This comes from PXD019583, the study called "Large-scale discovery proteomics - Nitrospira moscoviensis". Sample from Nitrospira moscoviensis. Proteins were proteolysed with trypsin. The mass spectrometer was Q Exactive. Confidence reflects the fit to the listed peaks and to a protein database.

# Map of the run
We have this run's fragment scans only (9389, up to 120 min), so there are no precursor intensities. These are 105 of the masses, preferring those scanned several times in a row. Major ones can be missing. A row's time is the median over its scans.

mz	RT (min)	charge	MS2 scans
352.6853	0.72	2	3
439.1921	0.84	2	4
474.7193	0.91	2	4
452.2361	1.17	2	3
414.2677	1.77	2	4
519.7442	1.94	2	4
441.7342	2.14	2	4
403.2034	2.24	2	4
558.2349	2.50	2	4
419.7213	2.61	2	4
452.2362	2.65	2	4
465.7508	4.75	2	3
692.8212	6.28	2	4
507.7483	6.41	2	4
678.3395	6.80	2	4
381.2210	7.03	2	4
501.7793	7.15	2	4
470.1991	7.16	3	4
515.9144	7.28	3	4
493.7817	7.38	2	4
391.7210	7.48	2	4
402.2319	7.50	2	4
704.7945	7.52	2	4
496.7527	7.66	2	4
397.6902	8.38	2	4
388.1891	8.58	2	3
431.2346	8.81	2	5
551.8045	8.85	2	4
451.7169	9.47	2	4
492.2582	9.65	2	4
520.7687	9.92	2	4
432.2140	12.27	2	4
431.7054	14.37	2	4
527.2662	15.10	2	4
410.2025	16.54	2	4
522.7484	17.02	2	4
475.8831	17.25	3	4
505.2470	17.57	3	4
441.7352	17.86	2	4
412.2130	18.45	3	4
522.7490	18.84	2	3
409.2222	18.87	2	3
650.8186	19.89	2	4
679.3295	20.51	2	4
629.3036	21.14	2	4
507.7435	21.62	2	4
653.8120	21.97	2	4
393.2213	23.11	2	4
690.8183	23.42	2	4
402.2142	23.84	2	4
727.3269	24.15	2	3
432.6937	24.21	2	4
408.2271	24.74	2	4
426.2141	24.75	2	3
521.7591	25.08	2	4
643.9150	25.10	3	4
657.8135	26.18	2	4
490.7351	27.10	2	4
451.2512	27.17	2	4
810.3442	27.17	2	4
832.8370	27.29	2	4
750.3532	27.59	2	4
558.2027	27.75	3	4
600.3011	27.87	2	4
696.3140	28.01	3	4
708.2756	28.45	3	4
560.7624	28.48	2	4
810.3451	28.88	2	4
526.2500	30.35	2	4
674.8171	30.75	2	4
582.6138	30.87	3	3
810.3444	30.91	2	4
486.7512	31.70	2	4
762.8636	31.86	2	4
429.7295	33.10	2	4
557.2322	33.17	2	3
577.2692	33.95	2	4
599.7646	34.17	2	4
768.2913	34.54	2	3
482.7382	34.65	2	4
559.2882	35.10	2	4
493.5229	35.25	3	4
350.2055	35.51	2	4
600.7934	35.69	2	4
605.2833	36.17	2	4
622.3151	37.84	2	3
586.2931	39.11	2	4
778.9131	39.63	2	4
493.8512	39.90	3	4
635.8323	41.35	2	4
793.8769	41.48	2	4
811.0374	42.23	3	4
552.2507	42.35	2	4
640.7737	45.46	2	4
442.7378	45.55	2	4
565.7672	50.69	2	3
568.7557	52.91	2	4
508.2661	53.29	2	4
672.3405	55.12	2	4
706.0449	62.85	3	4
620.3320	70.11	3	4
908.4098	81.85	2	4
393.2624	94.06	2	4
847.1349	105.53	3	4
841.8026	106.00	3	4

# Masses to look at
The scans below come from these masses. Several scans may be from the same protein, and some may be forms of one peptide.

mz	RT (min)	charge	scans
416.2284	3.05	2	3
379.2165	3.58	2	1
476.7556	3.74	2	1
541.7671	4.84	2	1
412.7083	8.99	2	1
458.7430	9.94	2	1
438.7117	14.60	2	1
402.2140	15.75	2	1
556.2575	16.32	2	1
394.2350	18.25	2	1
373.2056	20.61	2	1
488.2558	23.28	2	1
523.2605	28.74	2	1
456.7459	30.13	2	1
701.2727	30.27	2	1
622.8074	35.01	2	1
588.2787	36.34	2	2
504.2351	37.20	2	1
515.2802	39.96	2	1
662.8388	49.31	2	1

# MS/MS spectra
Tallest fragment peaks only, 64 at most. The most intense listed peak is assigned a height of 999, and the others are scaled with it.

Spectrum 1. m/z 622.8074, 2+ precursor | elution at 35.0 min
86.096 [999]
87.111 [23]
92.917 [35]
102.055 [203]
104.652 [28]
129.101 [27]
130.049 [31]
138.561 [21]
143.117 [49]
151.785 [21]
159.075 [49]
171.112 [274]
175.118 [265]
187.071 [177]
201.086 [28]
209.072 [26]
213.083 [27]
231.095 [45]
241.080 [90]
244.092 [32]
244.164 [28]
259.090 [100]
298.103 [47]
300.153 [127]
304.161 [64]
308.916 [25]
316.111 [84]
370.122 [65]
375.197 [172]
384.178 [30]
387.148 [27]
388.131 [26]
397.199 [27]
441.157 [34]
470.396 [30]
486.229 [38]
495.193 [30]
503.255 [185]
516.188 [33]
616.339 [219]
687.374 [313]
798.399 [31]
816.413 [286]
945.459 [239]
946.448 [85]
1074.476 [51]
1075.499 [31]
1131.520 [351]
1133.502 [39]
Suggested sequence: IGEEEALQAER [very high, 99%]
Labelled peaks: 86.10 is L/I immonium, 102.06 is E immonium, 143.12 is a2, 159.08 is int. GE-CO, 171.11 is b2, 175.12 is y1, 187.07 is int. GE, 201.09 is int. EA, 231.10 is int. EE-CO, 241.08 is int. EE-H2O, 259.09 is int. EE, 298.10 is int. GEE-H2O, 300.15 is b3, 304.16 is y2, 316.11 is int. GEE, 370.12 is int. EEE-H2O, 375.20 is y3, 388.13 is int. EEE, 486.23 is y4-NH3, 503.26 is y4, 616.34 is y5, 687.37 is y6, 798.40 is y7-H2O, 816.41 is y7, 945.46 is y8, 1131.52 is y10

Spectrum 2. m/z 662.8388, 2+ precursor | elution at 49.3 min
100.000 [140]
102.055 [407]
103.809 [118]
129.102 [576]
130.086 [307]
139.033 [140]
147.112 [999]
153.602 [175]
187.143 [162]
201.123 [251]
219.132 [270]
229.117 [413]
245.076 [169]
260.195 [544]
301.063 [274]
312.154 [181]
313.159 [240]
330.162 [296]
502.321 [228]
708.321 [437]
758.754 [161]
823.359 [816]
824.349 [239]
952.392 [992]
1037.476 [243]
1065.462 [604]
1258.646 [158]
Suggested sequence: (-17.03)-QVREPDDELLK [very high, 99%]
Labelled peaks: 102.06 is E immonium, 129.10 is y1-H2O, 130.09 is y1-NH3, 147.11 is y1, 245.08 is int. DE, 260.20 is y2, 502.32 is y4, 708.32 is b6, 823.36 is b7, 952.39 is b8

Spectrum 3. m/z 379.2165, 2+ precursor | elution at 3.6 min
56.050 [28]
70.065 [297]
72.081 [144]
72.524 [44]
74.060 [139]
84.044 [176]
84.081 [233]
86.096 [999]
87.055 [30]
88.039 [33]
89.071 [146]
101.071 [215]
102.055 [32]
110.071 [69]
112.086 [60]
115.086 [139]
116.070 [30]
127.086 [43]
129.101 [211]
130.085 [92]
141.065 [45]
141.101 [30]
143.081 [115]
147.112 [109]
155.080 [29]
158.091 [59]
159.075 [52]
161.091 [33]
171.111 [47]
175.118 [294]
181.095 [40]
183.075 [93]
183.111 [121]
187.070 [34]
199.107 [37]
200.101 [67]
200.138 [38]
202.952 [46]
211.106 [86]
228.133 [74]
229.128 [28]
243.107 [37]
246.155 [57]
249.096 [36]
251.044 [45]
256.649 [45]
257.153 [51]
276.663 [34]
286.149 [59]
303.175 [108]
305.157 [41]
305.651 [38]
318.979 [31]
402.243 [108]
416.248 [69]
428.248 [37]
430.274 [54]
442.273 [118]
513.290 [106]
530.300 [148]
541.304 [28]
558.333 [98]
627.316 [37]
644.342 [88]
Suggested sequence: AQQALAR [moderate, 65%]; else none of these [very low, 35%]
Labelled peaks: 84.04 is Q-NH3 immonium, 86.10 is L/I immonium, 101.07 is Q immonium, 112.09 is R-NH3 immonium, 158.09 is y1-NH3, 175.12 is y1, 183.08 is b2-NH3, 200.10 is b2, 229.13 is y2-NH3, 246.16 is y2, 430.27 is y4, 541.30 is y5-NH3, 558.33 is y5

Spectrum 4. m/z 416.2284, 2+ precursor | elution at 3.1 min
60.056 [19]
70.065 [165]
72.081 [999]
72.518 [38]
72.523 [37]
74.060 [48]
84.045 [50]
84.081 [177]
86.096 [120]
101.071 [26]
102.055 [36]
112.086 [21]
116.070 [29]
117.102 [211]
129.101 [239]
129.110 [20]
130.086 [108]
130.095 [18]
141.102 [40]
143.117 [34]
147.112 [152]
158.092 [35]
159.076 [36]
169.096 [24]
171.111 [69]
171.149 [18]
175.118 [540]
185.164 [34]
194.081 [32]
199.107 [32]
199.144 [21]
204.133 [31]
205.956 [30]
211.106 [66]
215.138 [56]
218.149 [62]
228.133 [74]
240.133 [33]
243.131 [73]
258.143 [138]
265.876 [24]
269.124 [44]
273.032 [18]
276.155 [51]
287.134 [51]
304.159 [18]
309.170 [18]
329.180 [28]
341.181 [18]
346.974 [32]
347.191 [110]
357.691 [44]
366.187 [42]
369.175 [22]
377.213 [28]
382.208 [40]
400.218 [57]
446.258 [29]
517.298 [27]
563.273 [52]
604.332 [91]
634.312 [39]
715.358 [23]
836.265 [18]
Suggested sequence: VQSAVAEK [very high, 99%]
Labelled peaks: 72.08 is V immonium, 84.05 is E-H2O immonium, 84.08 is K-NH3 immonium, 101.07 is Q immonium, 102.06 is E immonium, 129.10 is y1-H2O, 130.09 is y1-NH3, 147.11 is y1, 211.11 is b2-NH3, 228.13 is b2, 258.14 is y2-H2O, 269.12 is int. QSA-H2O, 276.16 is y2, 287.13 is int. QSA, 329.18 is y3-H2O, 347.19 is y3, 357.69 is y7-H2O++, 369.18 is b4-NH3, 446.26 is y4, 517.30 is y5, 604.33 is y6, 715.36 is y7-NH3
Apparently also in the isolation window: TPAADTTR (2+, m/z 416.71): 175.12 is y1, 199.11 is b2, 341.18 is b4, 377.21 is y3, 563.27 is y5, 634.31 is y6

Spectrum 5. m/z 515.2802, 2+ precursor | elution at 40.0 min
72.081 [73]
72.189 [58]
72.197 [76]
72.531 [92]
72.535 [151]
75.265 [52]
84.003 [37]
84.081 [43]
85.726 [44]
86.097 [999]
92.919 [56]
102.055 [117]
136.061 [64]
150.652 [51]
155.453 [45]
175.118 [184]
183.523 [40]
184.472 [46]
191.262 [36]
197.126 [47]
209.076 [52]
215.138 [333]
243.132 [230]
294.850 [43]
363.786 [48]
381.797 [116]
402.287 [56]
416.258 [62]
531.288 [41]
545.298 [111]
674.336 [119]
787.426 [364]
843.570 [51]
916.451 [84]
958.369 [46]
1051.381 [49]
Suggested sequence: IELEEQIR [very high, 99%]
Labelled peaks: 86.10 is L/I immonium, 102.06 is E immonium, 175.12 is y1, 215.14 is a2, 243.13 is b2, 416.26 is y3, 545.30 is y4, 674.34 is y5, 787.43 is y6, 916.45 is y7

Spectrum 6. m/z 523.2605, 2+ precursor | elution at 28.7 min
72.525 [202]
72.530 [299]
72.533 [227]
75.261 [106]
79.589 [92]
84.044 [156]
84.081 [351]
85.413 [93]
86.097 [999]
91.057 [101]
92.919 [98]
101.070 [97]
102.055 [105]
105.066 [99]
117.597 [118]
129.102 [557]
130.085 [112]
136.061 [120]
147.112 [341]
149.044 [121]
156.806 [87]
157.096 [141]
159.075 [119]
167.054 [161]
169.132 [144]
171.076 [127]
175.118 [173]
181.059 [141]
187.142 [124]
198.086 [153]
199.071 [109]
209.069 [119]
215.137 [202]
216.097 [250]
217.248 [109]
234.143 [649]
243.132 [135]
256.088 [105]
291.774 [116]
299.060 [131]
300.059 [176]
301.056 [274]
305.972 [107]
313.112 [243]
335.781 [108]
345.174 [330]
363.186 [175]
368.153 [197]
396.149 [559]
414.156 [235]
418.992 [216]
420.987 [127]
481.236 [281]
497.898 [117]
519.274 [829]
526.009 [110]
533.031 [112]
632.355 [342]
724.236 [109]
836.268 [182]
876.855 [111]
Suggested sequence: (-17.03)-QSGGTIGVESK [very high, 99%]
Labelled peaks: 84.04 is a1, 84.08 is K-NH3 immonium, 86.10 is L/I immonium, 101.07 is Q immonium, 102.06 is E immonium, 129.10 is y1-H2O, 130.09 is y1-NH3, 147.11 is y1, 157.10 is int. GV, 159.08 is int. GT, 171.08 is a2, 181.06 is b2-H2O, 187.14 is int. TI-CO, 198.09 is int. GGT-H2O, 199.07 is b2, 215.14 is int. TI, 216.10 is int. GGT, 234.14 is y2, 256.09 is b3, 313.11 is b4, 345.17 is y3-H2O, 363.19 is y3, 396.15 is b5-H2O, 414.16 is b5, 519.27 is y5, 632.36 is y6

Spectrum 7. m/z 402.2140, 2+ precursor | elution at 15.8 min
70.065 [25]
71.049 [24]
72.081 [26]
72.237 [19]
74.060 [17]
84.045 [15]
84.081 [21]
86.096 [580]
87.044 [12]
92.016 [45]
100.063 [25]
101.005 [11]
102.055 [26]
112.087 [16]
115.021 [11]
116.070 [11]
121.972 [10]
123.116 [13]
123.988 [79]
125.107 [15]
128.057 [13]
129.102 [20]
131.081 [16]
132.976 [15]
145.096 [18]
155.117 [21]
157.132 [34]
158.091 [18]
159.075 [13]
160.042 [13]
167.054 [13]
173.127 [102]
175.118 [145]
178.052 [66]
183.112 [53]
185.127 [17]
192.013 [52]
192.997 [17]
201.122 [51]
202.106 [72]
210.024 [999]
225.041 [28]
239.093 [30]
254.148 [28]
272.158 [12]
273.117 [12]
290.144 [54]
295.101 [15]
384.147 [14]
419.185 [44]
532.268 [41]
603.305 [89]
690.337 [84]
Suggested sequence: LSAIEDR [very high, 99%]
Labelled peaks: 84.05 is E-H2O immonium, 86.10 is L/I immonium, 102.06 is E immonium, 112.09 is R-NH3 immonium, 131.08 is int. SA-CO, 157.13 is int. AI-CO, 158.09 is y1-NH3, 159.08 is int. SA, 173.13 is a2, 175.12 is y1, 183.11 is b2-H2O, 185.13 is int. AI, 201.12 is b2, 254.15 is b3-H2O, 272.16 is b3, 273.12 is y2-NH3, 290.14 is y2, 419.19 is y3, 532.27 is y4, 603.31 is y5, 690.34 is y6

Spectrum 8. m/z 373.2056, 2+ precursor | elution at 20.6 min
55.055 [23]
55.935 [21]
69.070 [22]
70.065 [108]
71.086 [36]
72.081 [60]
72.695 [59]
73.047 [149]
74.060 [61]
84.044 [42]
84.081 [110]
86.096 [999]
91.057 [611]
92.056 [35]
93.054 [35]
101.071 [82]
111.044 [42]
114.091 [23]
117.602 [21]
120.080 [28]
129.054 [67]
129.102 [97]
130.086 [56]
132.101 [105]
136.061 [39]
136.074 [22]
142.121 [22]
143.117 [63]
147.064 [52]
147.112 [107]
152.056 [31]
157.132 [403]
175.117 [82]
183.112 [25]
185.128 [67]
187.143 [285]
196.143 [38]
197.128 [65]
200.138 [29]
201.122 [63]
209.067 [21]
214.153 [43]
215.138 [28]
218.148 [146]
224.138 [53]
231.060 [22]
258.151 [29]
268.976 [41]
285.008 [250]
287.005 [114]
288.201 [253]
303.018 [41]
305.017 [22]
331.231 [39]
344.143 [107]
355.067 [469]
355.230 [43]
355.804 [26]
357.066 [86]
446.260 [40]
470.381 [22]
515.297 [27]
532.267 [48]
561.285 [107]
Suggested sequence: ALDDIAK [high, 85%]; else none of these [very low, 15%]
Labelled peaks: 84.08 is K-NH3 immonium, 86.10 is L/I immonium, 129.10 is y1-H2O, 130.09 is y1-NH3, 147.11 is y1, 157.13 is a2, 185.13 is b2, 200.14 is y2-H2O, 201.12 is y2-NH3, 218.15 is y2, 331.23 is y3, 344.14 is int. LDD, 446.26 is y4, 561.29 is y5

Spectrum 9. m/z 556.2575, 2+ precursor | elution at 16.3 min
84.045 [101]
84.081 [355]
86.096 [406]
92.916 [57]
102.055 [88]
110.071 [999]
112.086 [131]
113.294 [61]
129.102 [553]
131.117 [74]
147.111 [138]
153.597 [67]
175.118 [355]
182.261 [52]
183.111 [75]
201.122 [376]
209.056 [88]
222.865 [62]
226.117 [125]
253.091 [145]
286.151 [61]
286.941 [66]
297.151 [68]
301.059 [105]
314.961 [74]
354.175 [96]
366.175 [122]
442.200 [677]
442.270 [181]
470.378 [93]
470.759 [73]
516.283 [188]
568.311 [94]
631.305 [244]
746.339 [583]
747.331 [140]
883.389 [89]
Suggested sequence: DLHDDVNQR [very high, 99%]
Labelled peaks: 84.05 is Q-NH3 immonium, 86.10 is L/I immonium, 110.07 is H immonium, 112.09 is R-NH3 immonium, 175.12 is y1, 201.12 is a2, 253.09 is int. HD, 286.15 is y2-NH3, 366.18 is b3, 442.20 is y7++, 516.28 is y4, 631.31 is y5, 746.34 is y6, 883.39 is y7

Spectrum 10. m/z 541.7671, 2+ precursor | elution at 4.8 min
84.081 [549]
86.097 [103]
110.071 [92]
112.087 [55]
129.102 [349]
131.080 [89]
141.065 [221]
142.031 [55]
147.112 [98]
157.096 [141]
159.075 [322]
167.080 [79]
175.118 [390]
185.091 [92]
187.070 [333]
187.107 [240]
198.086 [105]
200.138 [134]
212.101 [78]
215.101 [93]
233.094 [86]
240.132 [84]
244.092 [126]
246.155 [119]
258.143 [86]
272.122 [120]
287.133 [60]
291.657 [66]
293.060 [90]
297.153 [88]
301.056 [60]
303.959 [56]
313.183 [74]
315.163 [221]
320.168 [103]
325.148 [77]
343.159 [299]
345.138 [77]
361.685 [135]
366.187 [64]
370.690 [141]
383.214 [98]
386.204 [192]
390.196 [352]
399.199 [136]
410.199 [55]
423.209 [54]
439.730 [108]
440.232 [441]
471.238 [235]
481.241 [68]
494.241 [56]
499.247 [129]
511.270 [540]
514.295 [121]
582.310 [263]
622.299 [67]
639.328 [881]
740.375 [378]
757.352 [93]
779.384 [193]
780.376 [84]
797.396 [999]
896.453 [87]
Suggested sequence: ADVGTGAAGHAR [very high, 99%]
Labelled peaks: 110.07 is H immonium, 112.09 is R-NH3 immonium, 129.10 is int. VG-CO, 157.10 is int. VG, 159.08 is a2, 175.12 is y1, 187.07 is b2, 187.11 is int. DV-CO, 215.10 is int. DV, 246.16 is y2, 258.14 is a3, 272.12 is int. DVG, 287.13 is int. GTGA, 291.66 is y6++, 315.16 is a4, 320.17 is y7++, 325.15 is b4-H2O, 343.16 is b4, 361.69 is y8-H2O++, 366.19 is y3-NH3, 370.69 is y8++, 383.21 is y3, 390.20 is y9-H2O++, 399.20 is y9++, 423.21 is y4-NH3, 439.73 is y10-H2O++, 440.23 is y4, 494.24 is y5-NH3, 511.27 is y5, 582.31 is y6, 622.30 is y7-NH3, 639.33 is y7, 740.38 is y8, 779.38 is y9-H2O, 780.38 is y9-NH3, 797.40 is y9

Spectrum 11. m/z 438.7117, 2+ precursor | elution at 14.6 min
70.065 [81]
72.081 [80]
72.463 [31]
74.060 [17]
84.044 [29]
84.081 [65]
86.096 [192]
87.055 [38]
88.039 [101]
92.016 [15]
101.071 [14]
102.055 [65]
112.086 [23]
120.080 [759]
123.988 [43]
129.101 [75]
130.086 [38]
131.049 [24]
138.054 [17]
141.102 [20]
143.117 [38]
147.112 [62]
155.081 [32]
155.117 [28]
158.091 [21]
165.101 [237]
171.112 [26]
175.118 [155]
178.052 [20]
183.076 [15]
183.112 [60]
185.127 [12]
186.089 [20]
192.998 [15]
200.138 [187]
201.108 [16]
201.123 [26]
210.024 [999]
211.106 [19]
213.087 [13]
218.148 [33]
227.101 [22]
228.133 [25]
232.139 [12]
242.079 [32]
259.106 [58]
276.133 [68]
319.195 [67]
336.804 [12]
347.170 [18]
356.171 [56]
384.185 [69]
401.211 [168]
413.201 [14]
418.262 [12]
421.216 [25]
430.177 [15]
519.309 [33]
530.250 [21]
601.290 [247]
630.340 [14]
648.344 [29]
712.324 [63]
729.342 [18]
Suggested sequence: FQAEPER [very high, 99%]
Labelled peaks: 70.07 is P immonium, 84.04 is E-H2O immonium, 101.07 is Q immonium, 102.06 is E immonium, 112.09 is R-NH3 immonium, 120.08 is F immonium, 158.09 is y1-NH3, 175.12 is y1, 259.11 is b2-NH3, 276.13 is b2, 347.17 is b3, 356.17 is y6-H2O++, 384.19 is y3-NH3, 401.21 is y3, 530.25 is y4, 601.29 is y5, 712.32 is y6-NH3, 729.34 is y6

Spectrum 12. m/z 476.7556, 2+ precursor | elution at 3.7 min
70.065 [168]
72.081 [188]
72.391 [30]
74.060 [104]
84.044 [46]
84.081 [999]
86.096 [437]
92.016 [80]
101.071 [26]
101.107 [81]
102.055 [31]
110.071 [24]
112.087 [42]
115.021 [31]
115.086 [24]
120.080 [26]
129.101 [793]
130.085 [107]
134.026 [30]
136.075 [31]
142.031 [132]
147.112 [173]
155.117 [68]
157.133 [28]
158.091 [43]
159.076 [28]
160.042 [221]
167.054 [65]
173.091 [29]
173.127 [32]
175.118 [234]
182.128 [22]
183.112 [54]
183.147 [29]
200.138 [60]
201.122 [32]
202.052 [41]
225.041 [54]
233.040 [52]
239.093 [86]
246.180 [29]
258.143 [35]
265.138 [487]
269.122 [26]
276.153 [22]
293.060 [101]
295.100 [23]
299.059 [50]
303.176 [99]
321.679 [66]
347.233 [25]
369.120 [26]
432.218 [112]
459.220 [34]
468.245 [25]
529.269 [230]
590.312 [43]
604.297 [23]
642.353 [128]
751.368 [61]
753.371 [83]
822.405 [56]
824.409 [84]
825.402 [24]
Suggested sequence: KAYGGETVK [high, 95%]
Labelled peaks: 72.08 is V immonium, 74.06 is T immonium, 84.04 is E-H2O immonium, 84.08 is K-NH3 immonium, 101.11 is a1, 102.06 is E immonium, 129.10 is y1-H2O, 130.09 is y1-NH3, 136.08 is Y immonium, 147.11 is y1, 182.13 is b2-H2O, 183.11 is b2-NH3, 200.14 is b2, 246.18 is y2, 258.14 is y5-H2O++, 468.25 is parent-NH3++, 590.31 is y6, 753.37 is y7, 824.41 is y8

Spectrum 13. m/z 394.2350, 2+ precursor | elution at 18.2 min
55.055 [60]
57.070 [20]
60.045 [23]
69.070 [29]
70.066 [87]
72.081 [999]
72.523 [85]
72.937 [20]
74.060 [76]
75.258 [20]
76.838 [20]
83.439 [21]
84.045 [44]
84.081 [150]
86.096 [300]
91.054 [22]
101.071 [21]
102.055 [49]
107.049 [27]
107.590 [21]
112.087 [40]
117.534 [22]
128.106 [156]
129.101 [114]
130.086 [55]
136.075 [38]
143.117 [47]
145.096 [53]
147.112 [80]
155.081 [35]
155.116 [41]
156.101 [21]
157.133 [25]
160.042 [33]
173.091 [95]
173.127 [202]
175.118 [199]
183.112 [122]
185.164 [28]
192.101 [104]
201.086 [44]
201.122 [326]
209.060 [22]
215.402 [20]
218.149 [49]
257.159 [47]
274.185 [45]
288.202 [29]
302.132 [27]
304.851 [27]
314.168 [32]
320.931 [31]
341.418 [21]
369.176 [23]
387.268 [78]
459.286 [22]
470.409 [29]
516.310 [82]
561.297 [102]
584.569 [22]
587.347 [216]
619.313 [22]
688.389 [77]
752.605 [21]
Suggested sequence: VTAEIVR [very high, 99%]
Labelled peaks: 72.08 is V immonium, 74.06 is T immonium, 84.05 is E-H2O immonium, 86.10 is L/I immonium, 102.06 is E immonium, 112.09 is R-NH3 immonium, 145.10 is int. TA-CO, 155.08 is int. TA-H2O, 173.09 is int. TA, 173.13 is a2, 175.12 is y1, 183.11 is b2-H2O, 201.09 is int. AE, 201.12 is b2, 257.16 is y2-NH3, 274.19 is y2, 302.13 is int. TAE, 314.17 is int. AEI, 387.27 is y3, 516.31 is y4, 587.35 is y5, 688.39 is y6

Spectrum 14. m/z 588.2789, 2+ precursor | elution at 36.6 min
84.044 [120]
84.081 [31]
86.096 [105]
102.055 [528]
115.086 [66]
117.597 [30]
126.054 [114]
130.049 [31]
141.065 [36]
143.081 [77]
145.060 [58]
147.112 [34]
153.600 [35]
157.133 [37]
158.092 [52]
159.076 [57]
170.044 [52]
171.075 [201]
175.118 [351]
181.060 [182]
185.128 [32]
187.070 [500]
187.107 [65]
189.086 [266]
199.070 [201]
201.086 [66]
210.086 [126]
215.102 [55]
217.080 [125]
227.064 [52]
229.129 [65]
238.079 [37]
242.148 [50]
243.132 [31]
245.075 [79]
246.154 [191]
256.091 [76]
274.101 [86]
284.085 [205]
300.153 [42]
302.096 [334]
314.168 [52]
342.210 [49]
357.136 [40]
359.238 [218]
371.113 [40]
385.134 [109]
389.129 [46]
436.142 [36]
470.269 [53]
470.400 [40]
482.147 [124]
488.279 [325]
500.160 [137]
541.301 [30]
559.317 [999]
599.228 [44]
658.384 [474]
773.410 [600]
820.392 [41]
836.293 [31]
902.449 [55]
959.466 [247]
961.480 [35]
Suggested sequence: ESGEDVAELAR [very high, 99%]
Labelled peaks: 84.04 is E-H2O immonium, 86.10 is L/I immonium, 102.06 is a1, 145.06 is int. SG, 157.13 is int. LA-CO, 158.09 is y1-NH3, 159.08 is int. GE-CO, 175.12 is y1, 185.13 is int. LA, 187.07 is int. GE, 187.11 is int. DV-CO, 189.09 is a2, 199.07 is b2-H2O, 201.09 is int. AE, 215.10 is int. DV, 217.08 is b2, 227.06 is int. ED-H2O, 229.13 is y2-NH3, 243.13 is int. EL, 245.08 is int. ED, 246.15 is y2, 256.09 is b3-H2O, 274.10 is b3, 284.09 is int. GED-H2O, 300.15 is int. VAE, 302.10 is int. GED, 314.17 is int. AEL, 342.21 is y3-NH3, 359.24 is y3, 385.13 is b4-H2O, 389.13 is int. SGED, 470.27 is y4-H2O, 488.28 is y4, 500.16 is b5-H2O, 541.30 is y5-H2O, 559.32 is y5, 599.23 is b6-H2O, 658.38 is y6, 773.41 is y7, 902.45 is y8, 959.47 is y9

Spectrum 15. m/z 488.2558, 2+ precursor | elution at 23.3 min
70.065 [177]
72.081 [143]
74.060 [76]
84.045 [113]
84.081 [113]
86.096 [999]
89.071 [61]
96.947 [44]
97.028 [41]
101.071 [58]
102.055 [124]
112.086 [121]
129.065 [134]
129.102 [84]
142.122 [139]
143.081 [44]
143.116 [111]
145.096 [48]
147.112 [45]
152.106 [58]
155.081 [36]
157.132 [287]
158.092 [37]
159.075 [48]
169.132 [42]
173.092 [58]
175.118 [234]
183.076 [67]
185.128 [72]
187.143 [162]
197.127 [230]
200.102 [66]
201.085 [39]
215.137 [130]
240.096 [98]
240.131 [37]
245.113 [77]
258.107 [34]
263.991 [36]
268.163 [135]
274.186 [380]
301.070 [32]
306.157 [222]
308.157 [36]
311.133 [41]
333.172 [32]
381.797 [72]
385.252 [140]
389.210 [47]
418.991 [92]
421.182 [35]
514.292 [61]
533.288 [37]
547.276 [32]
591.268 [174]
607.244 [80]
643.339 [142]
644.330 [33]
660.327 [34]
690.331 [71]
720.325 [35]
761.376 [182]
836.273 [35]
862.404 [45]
Suggested sequence: LTAVSDDVR [very high, 99%]
Labelled peaks: 72.08 is V immonium, 74.06 is T immonium, 86.10 is L/I immonium, 112.09 is R-NH3 immonium, 145.10 is int. TA-CO, 155.08 is int. TA-H2O, 158.09 is y1-NH3, 173.09 is int. TA, 175.12 is y1, 187.14 is a2, 197.13 is b2-H2O, 215.14 is b2, 268.16 is b3-H2O, 274.19 is y2, 389.21 is y3, 591.27 is y5, 690.33 is y6, 761.38 is y7, 862.40 is y8

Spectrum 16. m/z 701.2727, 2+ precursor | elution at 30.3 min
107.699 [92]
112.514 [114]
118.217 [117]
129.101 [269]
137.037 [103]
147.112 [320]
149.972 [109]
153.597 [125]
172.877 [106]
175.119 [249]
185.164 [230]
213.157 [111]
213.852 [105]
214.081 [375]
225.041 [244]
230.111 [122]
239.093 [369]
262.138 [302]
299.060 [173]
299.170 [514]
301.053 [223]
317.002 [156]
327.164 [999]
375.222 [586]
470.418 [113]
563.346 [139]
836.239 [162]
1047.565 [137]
Suggested sequence: unassigned

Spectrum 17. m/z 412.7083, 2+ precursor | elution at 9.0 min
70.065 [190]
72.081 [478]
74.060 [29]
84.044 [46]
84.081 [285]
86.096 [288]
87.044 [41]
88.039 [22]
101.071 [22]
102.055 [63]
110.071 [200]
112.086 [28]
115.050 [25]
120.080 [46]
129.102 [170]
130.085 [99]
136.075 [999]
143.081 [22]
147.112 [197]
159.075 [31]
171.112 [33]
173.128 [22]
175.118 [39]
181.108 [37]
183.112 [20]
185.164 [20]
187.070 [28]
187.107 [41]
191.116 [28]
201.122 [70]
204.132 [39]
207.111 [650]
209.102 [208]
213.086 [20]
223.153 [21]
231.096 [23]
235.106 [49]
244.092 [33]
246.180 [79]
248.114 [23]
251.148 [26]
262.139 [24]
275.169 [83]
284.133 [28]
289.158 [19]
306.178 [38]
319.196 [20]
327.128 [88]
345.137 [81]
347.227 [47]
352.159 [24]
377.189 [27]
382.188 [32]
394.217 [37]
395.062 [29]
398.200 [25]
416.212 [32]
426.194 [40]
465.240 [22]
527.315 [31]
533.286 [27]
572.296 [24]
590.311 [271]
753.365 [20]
Against scan 12, this peptide measures about 128.09 Da lighter. Recurring here: that scan's y1, y2, y6 and y7.
Suggested sequence: AYGGETVK [very high, 99%]
Labelled peaks: 72.08 is V immonium, 74.06 is T immonium, 84.04 is E-H2O immonium, 84.08 is K-NH3 immonium, 102.06 is E immonium, 115.05 is int. GG, 129.10 is y1-H2O, 130.09 is y1-NH3, 136.08 is Y immonium, 147.11 is y1, 159.08 is int. GE-CO, 173.13 is int. TV-CO, 183.11 is int. TV-H2O, 187.07 is int. GE, 201.12 is int. TV, 207.11 is a2, 213.09 is int. ET-H2O, 231.10 is int. ET, 235.11 is b2, 244.09 is int. GGE, 246.18 is y2, 345.14 is int. GGET, 347.23 is y3, 377.19 is y7++, 533.29 is y5, 572.30 is y6-H2O, 590.31 is y6, 753.37 is y7

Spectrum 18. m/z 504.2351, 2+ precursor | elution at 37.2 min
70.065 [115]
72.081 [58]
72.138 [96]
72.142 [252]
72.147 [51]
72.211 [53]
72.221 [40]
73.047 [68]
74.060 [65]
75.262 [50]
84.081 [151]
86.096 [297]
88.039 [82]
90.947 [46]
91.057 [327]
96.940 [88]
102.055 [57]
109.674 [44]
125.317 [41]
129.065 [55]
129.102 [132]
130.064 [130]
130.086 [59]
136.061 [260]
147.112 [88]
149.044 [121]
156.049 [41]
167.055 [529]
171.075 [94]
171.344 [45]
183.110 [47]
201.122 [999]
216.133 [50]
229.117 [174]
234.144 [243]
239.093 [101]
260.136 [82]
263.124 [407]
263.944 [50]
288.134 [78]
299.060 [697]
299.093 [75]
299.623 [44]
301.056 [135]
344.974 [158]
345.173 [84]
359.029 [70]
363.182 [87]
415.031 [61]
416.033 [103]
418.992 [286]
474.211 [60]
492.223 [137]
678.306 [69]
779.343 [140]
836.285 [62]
Suggested sequence: DLTWEESK [very high, 99%]
Labelled peaks: 74.06 is T immonium, 84.08 is K-NH3 immonium, 86.10 is L/I immonium, 88.04 is a1, 102.06 is E immonium, 129.10 is y1-H2O, 130.09 is y1-NH3, 147.11 is y1, 201.12 is a2, 216.13 is y2-H2O, 229.12 is b2, 234.14 is y2, 345.17 is y3-H2O, 363.18 is y3, 474.21 is y4-H2O, 492.22 is y4, 678.31 is y5, 779.34 is y6

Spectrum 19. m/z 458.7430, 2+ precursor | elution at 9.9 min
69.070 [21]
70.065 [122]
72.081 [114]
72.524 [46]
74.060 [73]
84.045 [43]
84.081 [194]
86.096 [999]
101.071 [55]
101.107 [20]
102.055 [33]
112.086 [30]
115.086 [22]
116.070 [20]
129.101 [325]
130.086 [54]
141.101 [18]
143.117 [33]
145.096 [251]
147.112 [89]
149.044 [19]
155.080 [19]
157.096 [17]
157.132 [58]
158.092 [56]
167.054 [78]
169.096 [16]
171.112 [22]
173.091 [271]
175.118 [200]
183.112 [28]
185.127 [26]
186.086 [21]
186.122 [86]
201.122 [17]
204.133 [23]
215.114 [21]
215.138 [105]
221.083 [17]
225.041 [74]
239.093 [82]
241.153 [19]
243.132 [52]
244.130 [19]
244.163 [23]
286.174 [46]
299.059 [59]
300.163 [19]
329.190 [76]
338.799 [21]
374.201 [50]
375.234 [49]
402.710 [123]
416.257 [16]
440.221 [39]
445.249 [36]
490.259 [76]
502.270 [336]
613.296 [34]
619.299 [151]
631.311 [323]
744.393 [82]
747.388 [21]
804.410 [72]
Suggested sequence: TAIEGGAAAR [very high, 99%]
Labelled peaks: 74.06 is a1, 84.05 is E-H2O immonium, 86.10 is L/I immonium, 102.06 is E immonium, 112.09 is R-NH3 immonium, 145.10 is a2, 155.08 is b2-H2O, 157.13 is int. AI-CO, 158.09 is y1-NH3, 173.09 is b2, 175.12 is y1, 185.13 is int. AI, 186.09 is int. GGA, 215.14 is int. IE-CO, 243.13 is int. IE, 286.17 is b3, 300.16 is y3-NH3, 445.25 is y5, 502.27 is y6, 613.30 is y7-H2O, 631.31 is y7, 744.39 is y8
Apparently also in the isolation window: LGKEDVTR (2+, m/z 459.25): 171.11 is b2, 375.23 is y3, 490.26 is y4, 619.30 is y5, 804.41 is y7

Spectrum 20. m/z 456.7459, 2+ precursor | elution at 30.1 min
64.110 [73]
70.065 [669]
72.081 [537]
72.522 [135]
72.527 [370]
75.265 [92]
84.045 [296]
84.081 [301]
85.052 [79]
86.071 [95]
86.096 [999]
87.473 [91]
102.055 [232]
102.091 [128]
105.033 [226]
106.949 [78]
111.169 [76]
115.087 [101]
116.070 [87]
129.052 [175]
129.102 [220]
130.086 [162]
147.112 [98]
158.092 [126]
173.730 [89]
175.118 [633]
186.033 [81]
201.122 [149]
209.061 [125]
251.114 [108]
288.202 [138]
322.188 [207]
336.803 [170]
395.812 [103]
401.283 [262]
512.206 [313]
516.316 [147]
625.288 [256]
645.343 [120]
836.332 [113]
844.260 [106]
Suggested sequence: (-17.03)-QREDLLR [very high, 99%]
Labelled peaks: 84.05 is a1, 86.10 is L/I immonium, 102.06 is E immonium, 158.09 is y1-NH3, 175.12 is y1, 251.11 is b2-NH3, 288.20 is y2, 401.28 is y3, 512.21 is b4, 516.32 is y4, 625.29 is b5, 645.34 is y5

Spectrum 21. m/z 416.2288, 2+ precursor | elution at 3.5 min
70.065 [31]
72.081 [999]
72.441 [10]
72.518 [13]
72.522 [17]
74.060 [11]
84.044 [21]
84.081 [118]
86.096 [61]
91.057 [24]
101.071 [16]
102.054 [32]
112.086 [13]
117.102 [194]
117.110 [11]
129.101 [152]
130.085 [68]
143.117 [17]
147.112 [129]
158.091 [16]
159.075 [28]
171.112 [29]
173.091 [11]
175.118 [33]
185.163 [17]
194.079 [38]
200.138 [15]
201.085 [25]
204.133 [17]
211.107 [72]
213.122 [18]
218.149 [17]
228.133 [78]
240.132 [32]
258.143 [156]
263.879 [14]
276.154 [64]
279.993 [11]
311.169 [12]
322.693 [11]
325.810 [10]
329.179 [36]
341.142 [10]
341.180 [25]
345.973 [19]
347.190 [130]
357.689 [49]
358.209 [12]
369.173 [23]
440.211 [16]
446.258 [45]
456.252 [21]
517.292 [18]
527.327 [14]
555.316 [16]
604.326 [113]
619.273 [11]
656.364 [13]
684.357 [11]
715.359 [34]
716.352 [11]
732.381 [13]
Same precursor as scan 4 and at about the same time. Shared peaks include scan 4's b2, y1, y2, y3, y4, y5 and y6.
Suggested sequence: VQSAVAEK [very high, 99%]
Labelled peaks: 72.08 is V immonium, 84.04 is E-H2O immonium, 84.08 is K-NH3 immonium, 101.07 is Q immonium, 102.05 is E immonium, 129.10 is y1-H2O, 130.09 is y1-NH3, 143.12 is int. AV-CO, 147.11 is y1, 159.08 is int. SA, 171.11 is int. AV, 173.09 is int. AE-CO, 200.14 is a2, 201.09 is int. AE, 211.11 is b2-NH3, 228.13 is b2, 258.14 is y2-H2O, 276.15 is y2, 329.18 is y3-H2O, 347.19 is y3, 357.69 is y7-H2O++, 369.17 is b4-NH3, 446.26 is y4, 517.29 is y5, 604.33 is y6, 715.36 is y7-NH3, 732.38 is y7

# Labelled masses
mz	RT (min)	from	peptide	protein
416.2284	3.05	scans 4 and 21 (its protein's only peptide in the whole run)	VQSAVAEK	rpsT (rests on one peptide)
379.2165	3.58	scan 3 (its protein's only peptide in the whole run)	AQQALAR (uncertain)	histidine kinase (A0A0K2GFN3), if the peptide is right (rests on one peptide)
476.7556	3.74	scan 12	KAYGGETVK	rpmA
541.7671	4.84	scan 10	ADVGTGAAGHAR	histidine kinase (A0A0K2GHM6)
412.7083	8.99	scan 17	AYGGETVK	rpmA
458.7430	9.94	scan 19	TAIEGGAAAR	trpD
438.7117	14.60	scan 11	FQAEPER	actP
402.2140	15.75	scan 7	LSAIEDR	recN
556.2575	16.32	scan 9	DLHDDVNQR	Oxygen sensor histidine kinase NreB (A0A0K2GII0)
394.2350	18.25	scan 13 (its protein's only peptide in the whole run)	VTAEIVR	rplU (rests on one peptide)
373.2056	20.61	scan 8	ALDDIAK	nadE
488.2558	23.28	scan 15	LTAVSDDVR	Oxygen sensor histidine kinase NreB (A0A0K2GII0)
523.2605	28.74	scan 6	(-17.03)-QSGGTIGVESK	histidine kinase (A0A0K2GHM6)
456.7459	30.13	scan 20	(-17.03)-QREDLLR	recN
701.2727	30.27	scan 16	not assigned	-
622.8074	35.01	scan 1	IGEEEALQAER	recN
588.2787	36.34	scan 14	ESGEDVAELAR	nadE
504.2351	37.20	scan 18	DLTWEESK	trpD
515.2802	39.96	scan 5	IELEEQIR	recN
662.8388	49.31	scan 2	(-17.03)-QVREPDDELLK	histidine kinase (A0A0K2GHM6)

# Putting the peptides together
- Scans 1, 5, 7 and 20: 4 peptides of DNA repair protein RecN (recN, A0A0K2GA97). These scans cover residues 176-183, 187-193, 206-216 and 299-305 of its 559 residues.
- Scans 2, 6 and 10: 3 peptides of histidine kinase (NITMOv2_4074, A0A0K2GHM6). These scans cover residues 614-624, 867-877 and 898-909 of its 1034 residues.
- Scans 8 and 14: 2 peptides of Glutamine-dependent NAD(+) synthetase (nadE, A0A0K2G9R3). These scans cover residues 68-74 and 374-384 of its 590 residues.
- Scans 9 and 15: 2 peptides of Oxygen sensor histidine kinase NreB (NITMOv2_4018, A0A0K2GII0). These scans cover residues 195-203 and 236-244 of its 392 residues.
- Scans 12 and 17: 2 peptides of Large ribosomal subunit protein bL27 (rpmA, A0A0K2G8Y6). These scans cover residues 24-32 of its 87 residues.
- Scans 18 and 19: 2 peptides of Anthranilate phosphoribosyltransferase (trpD, A0A0K2G7C8). These scans cover residues 19-26 and 325-334 of its 346 residues.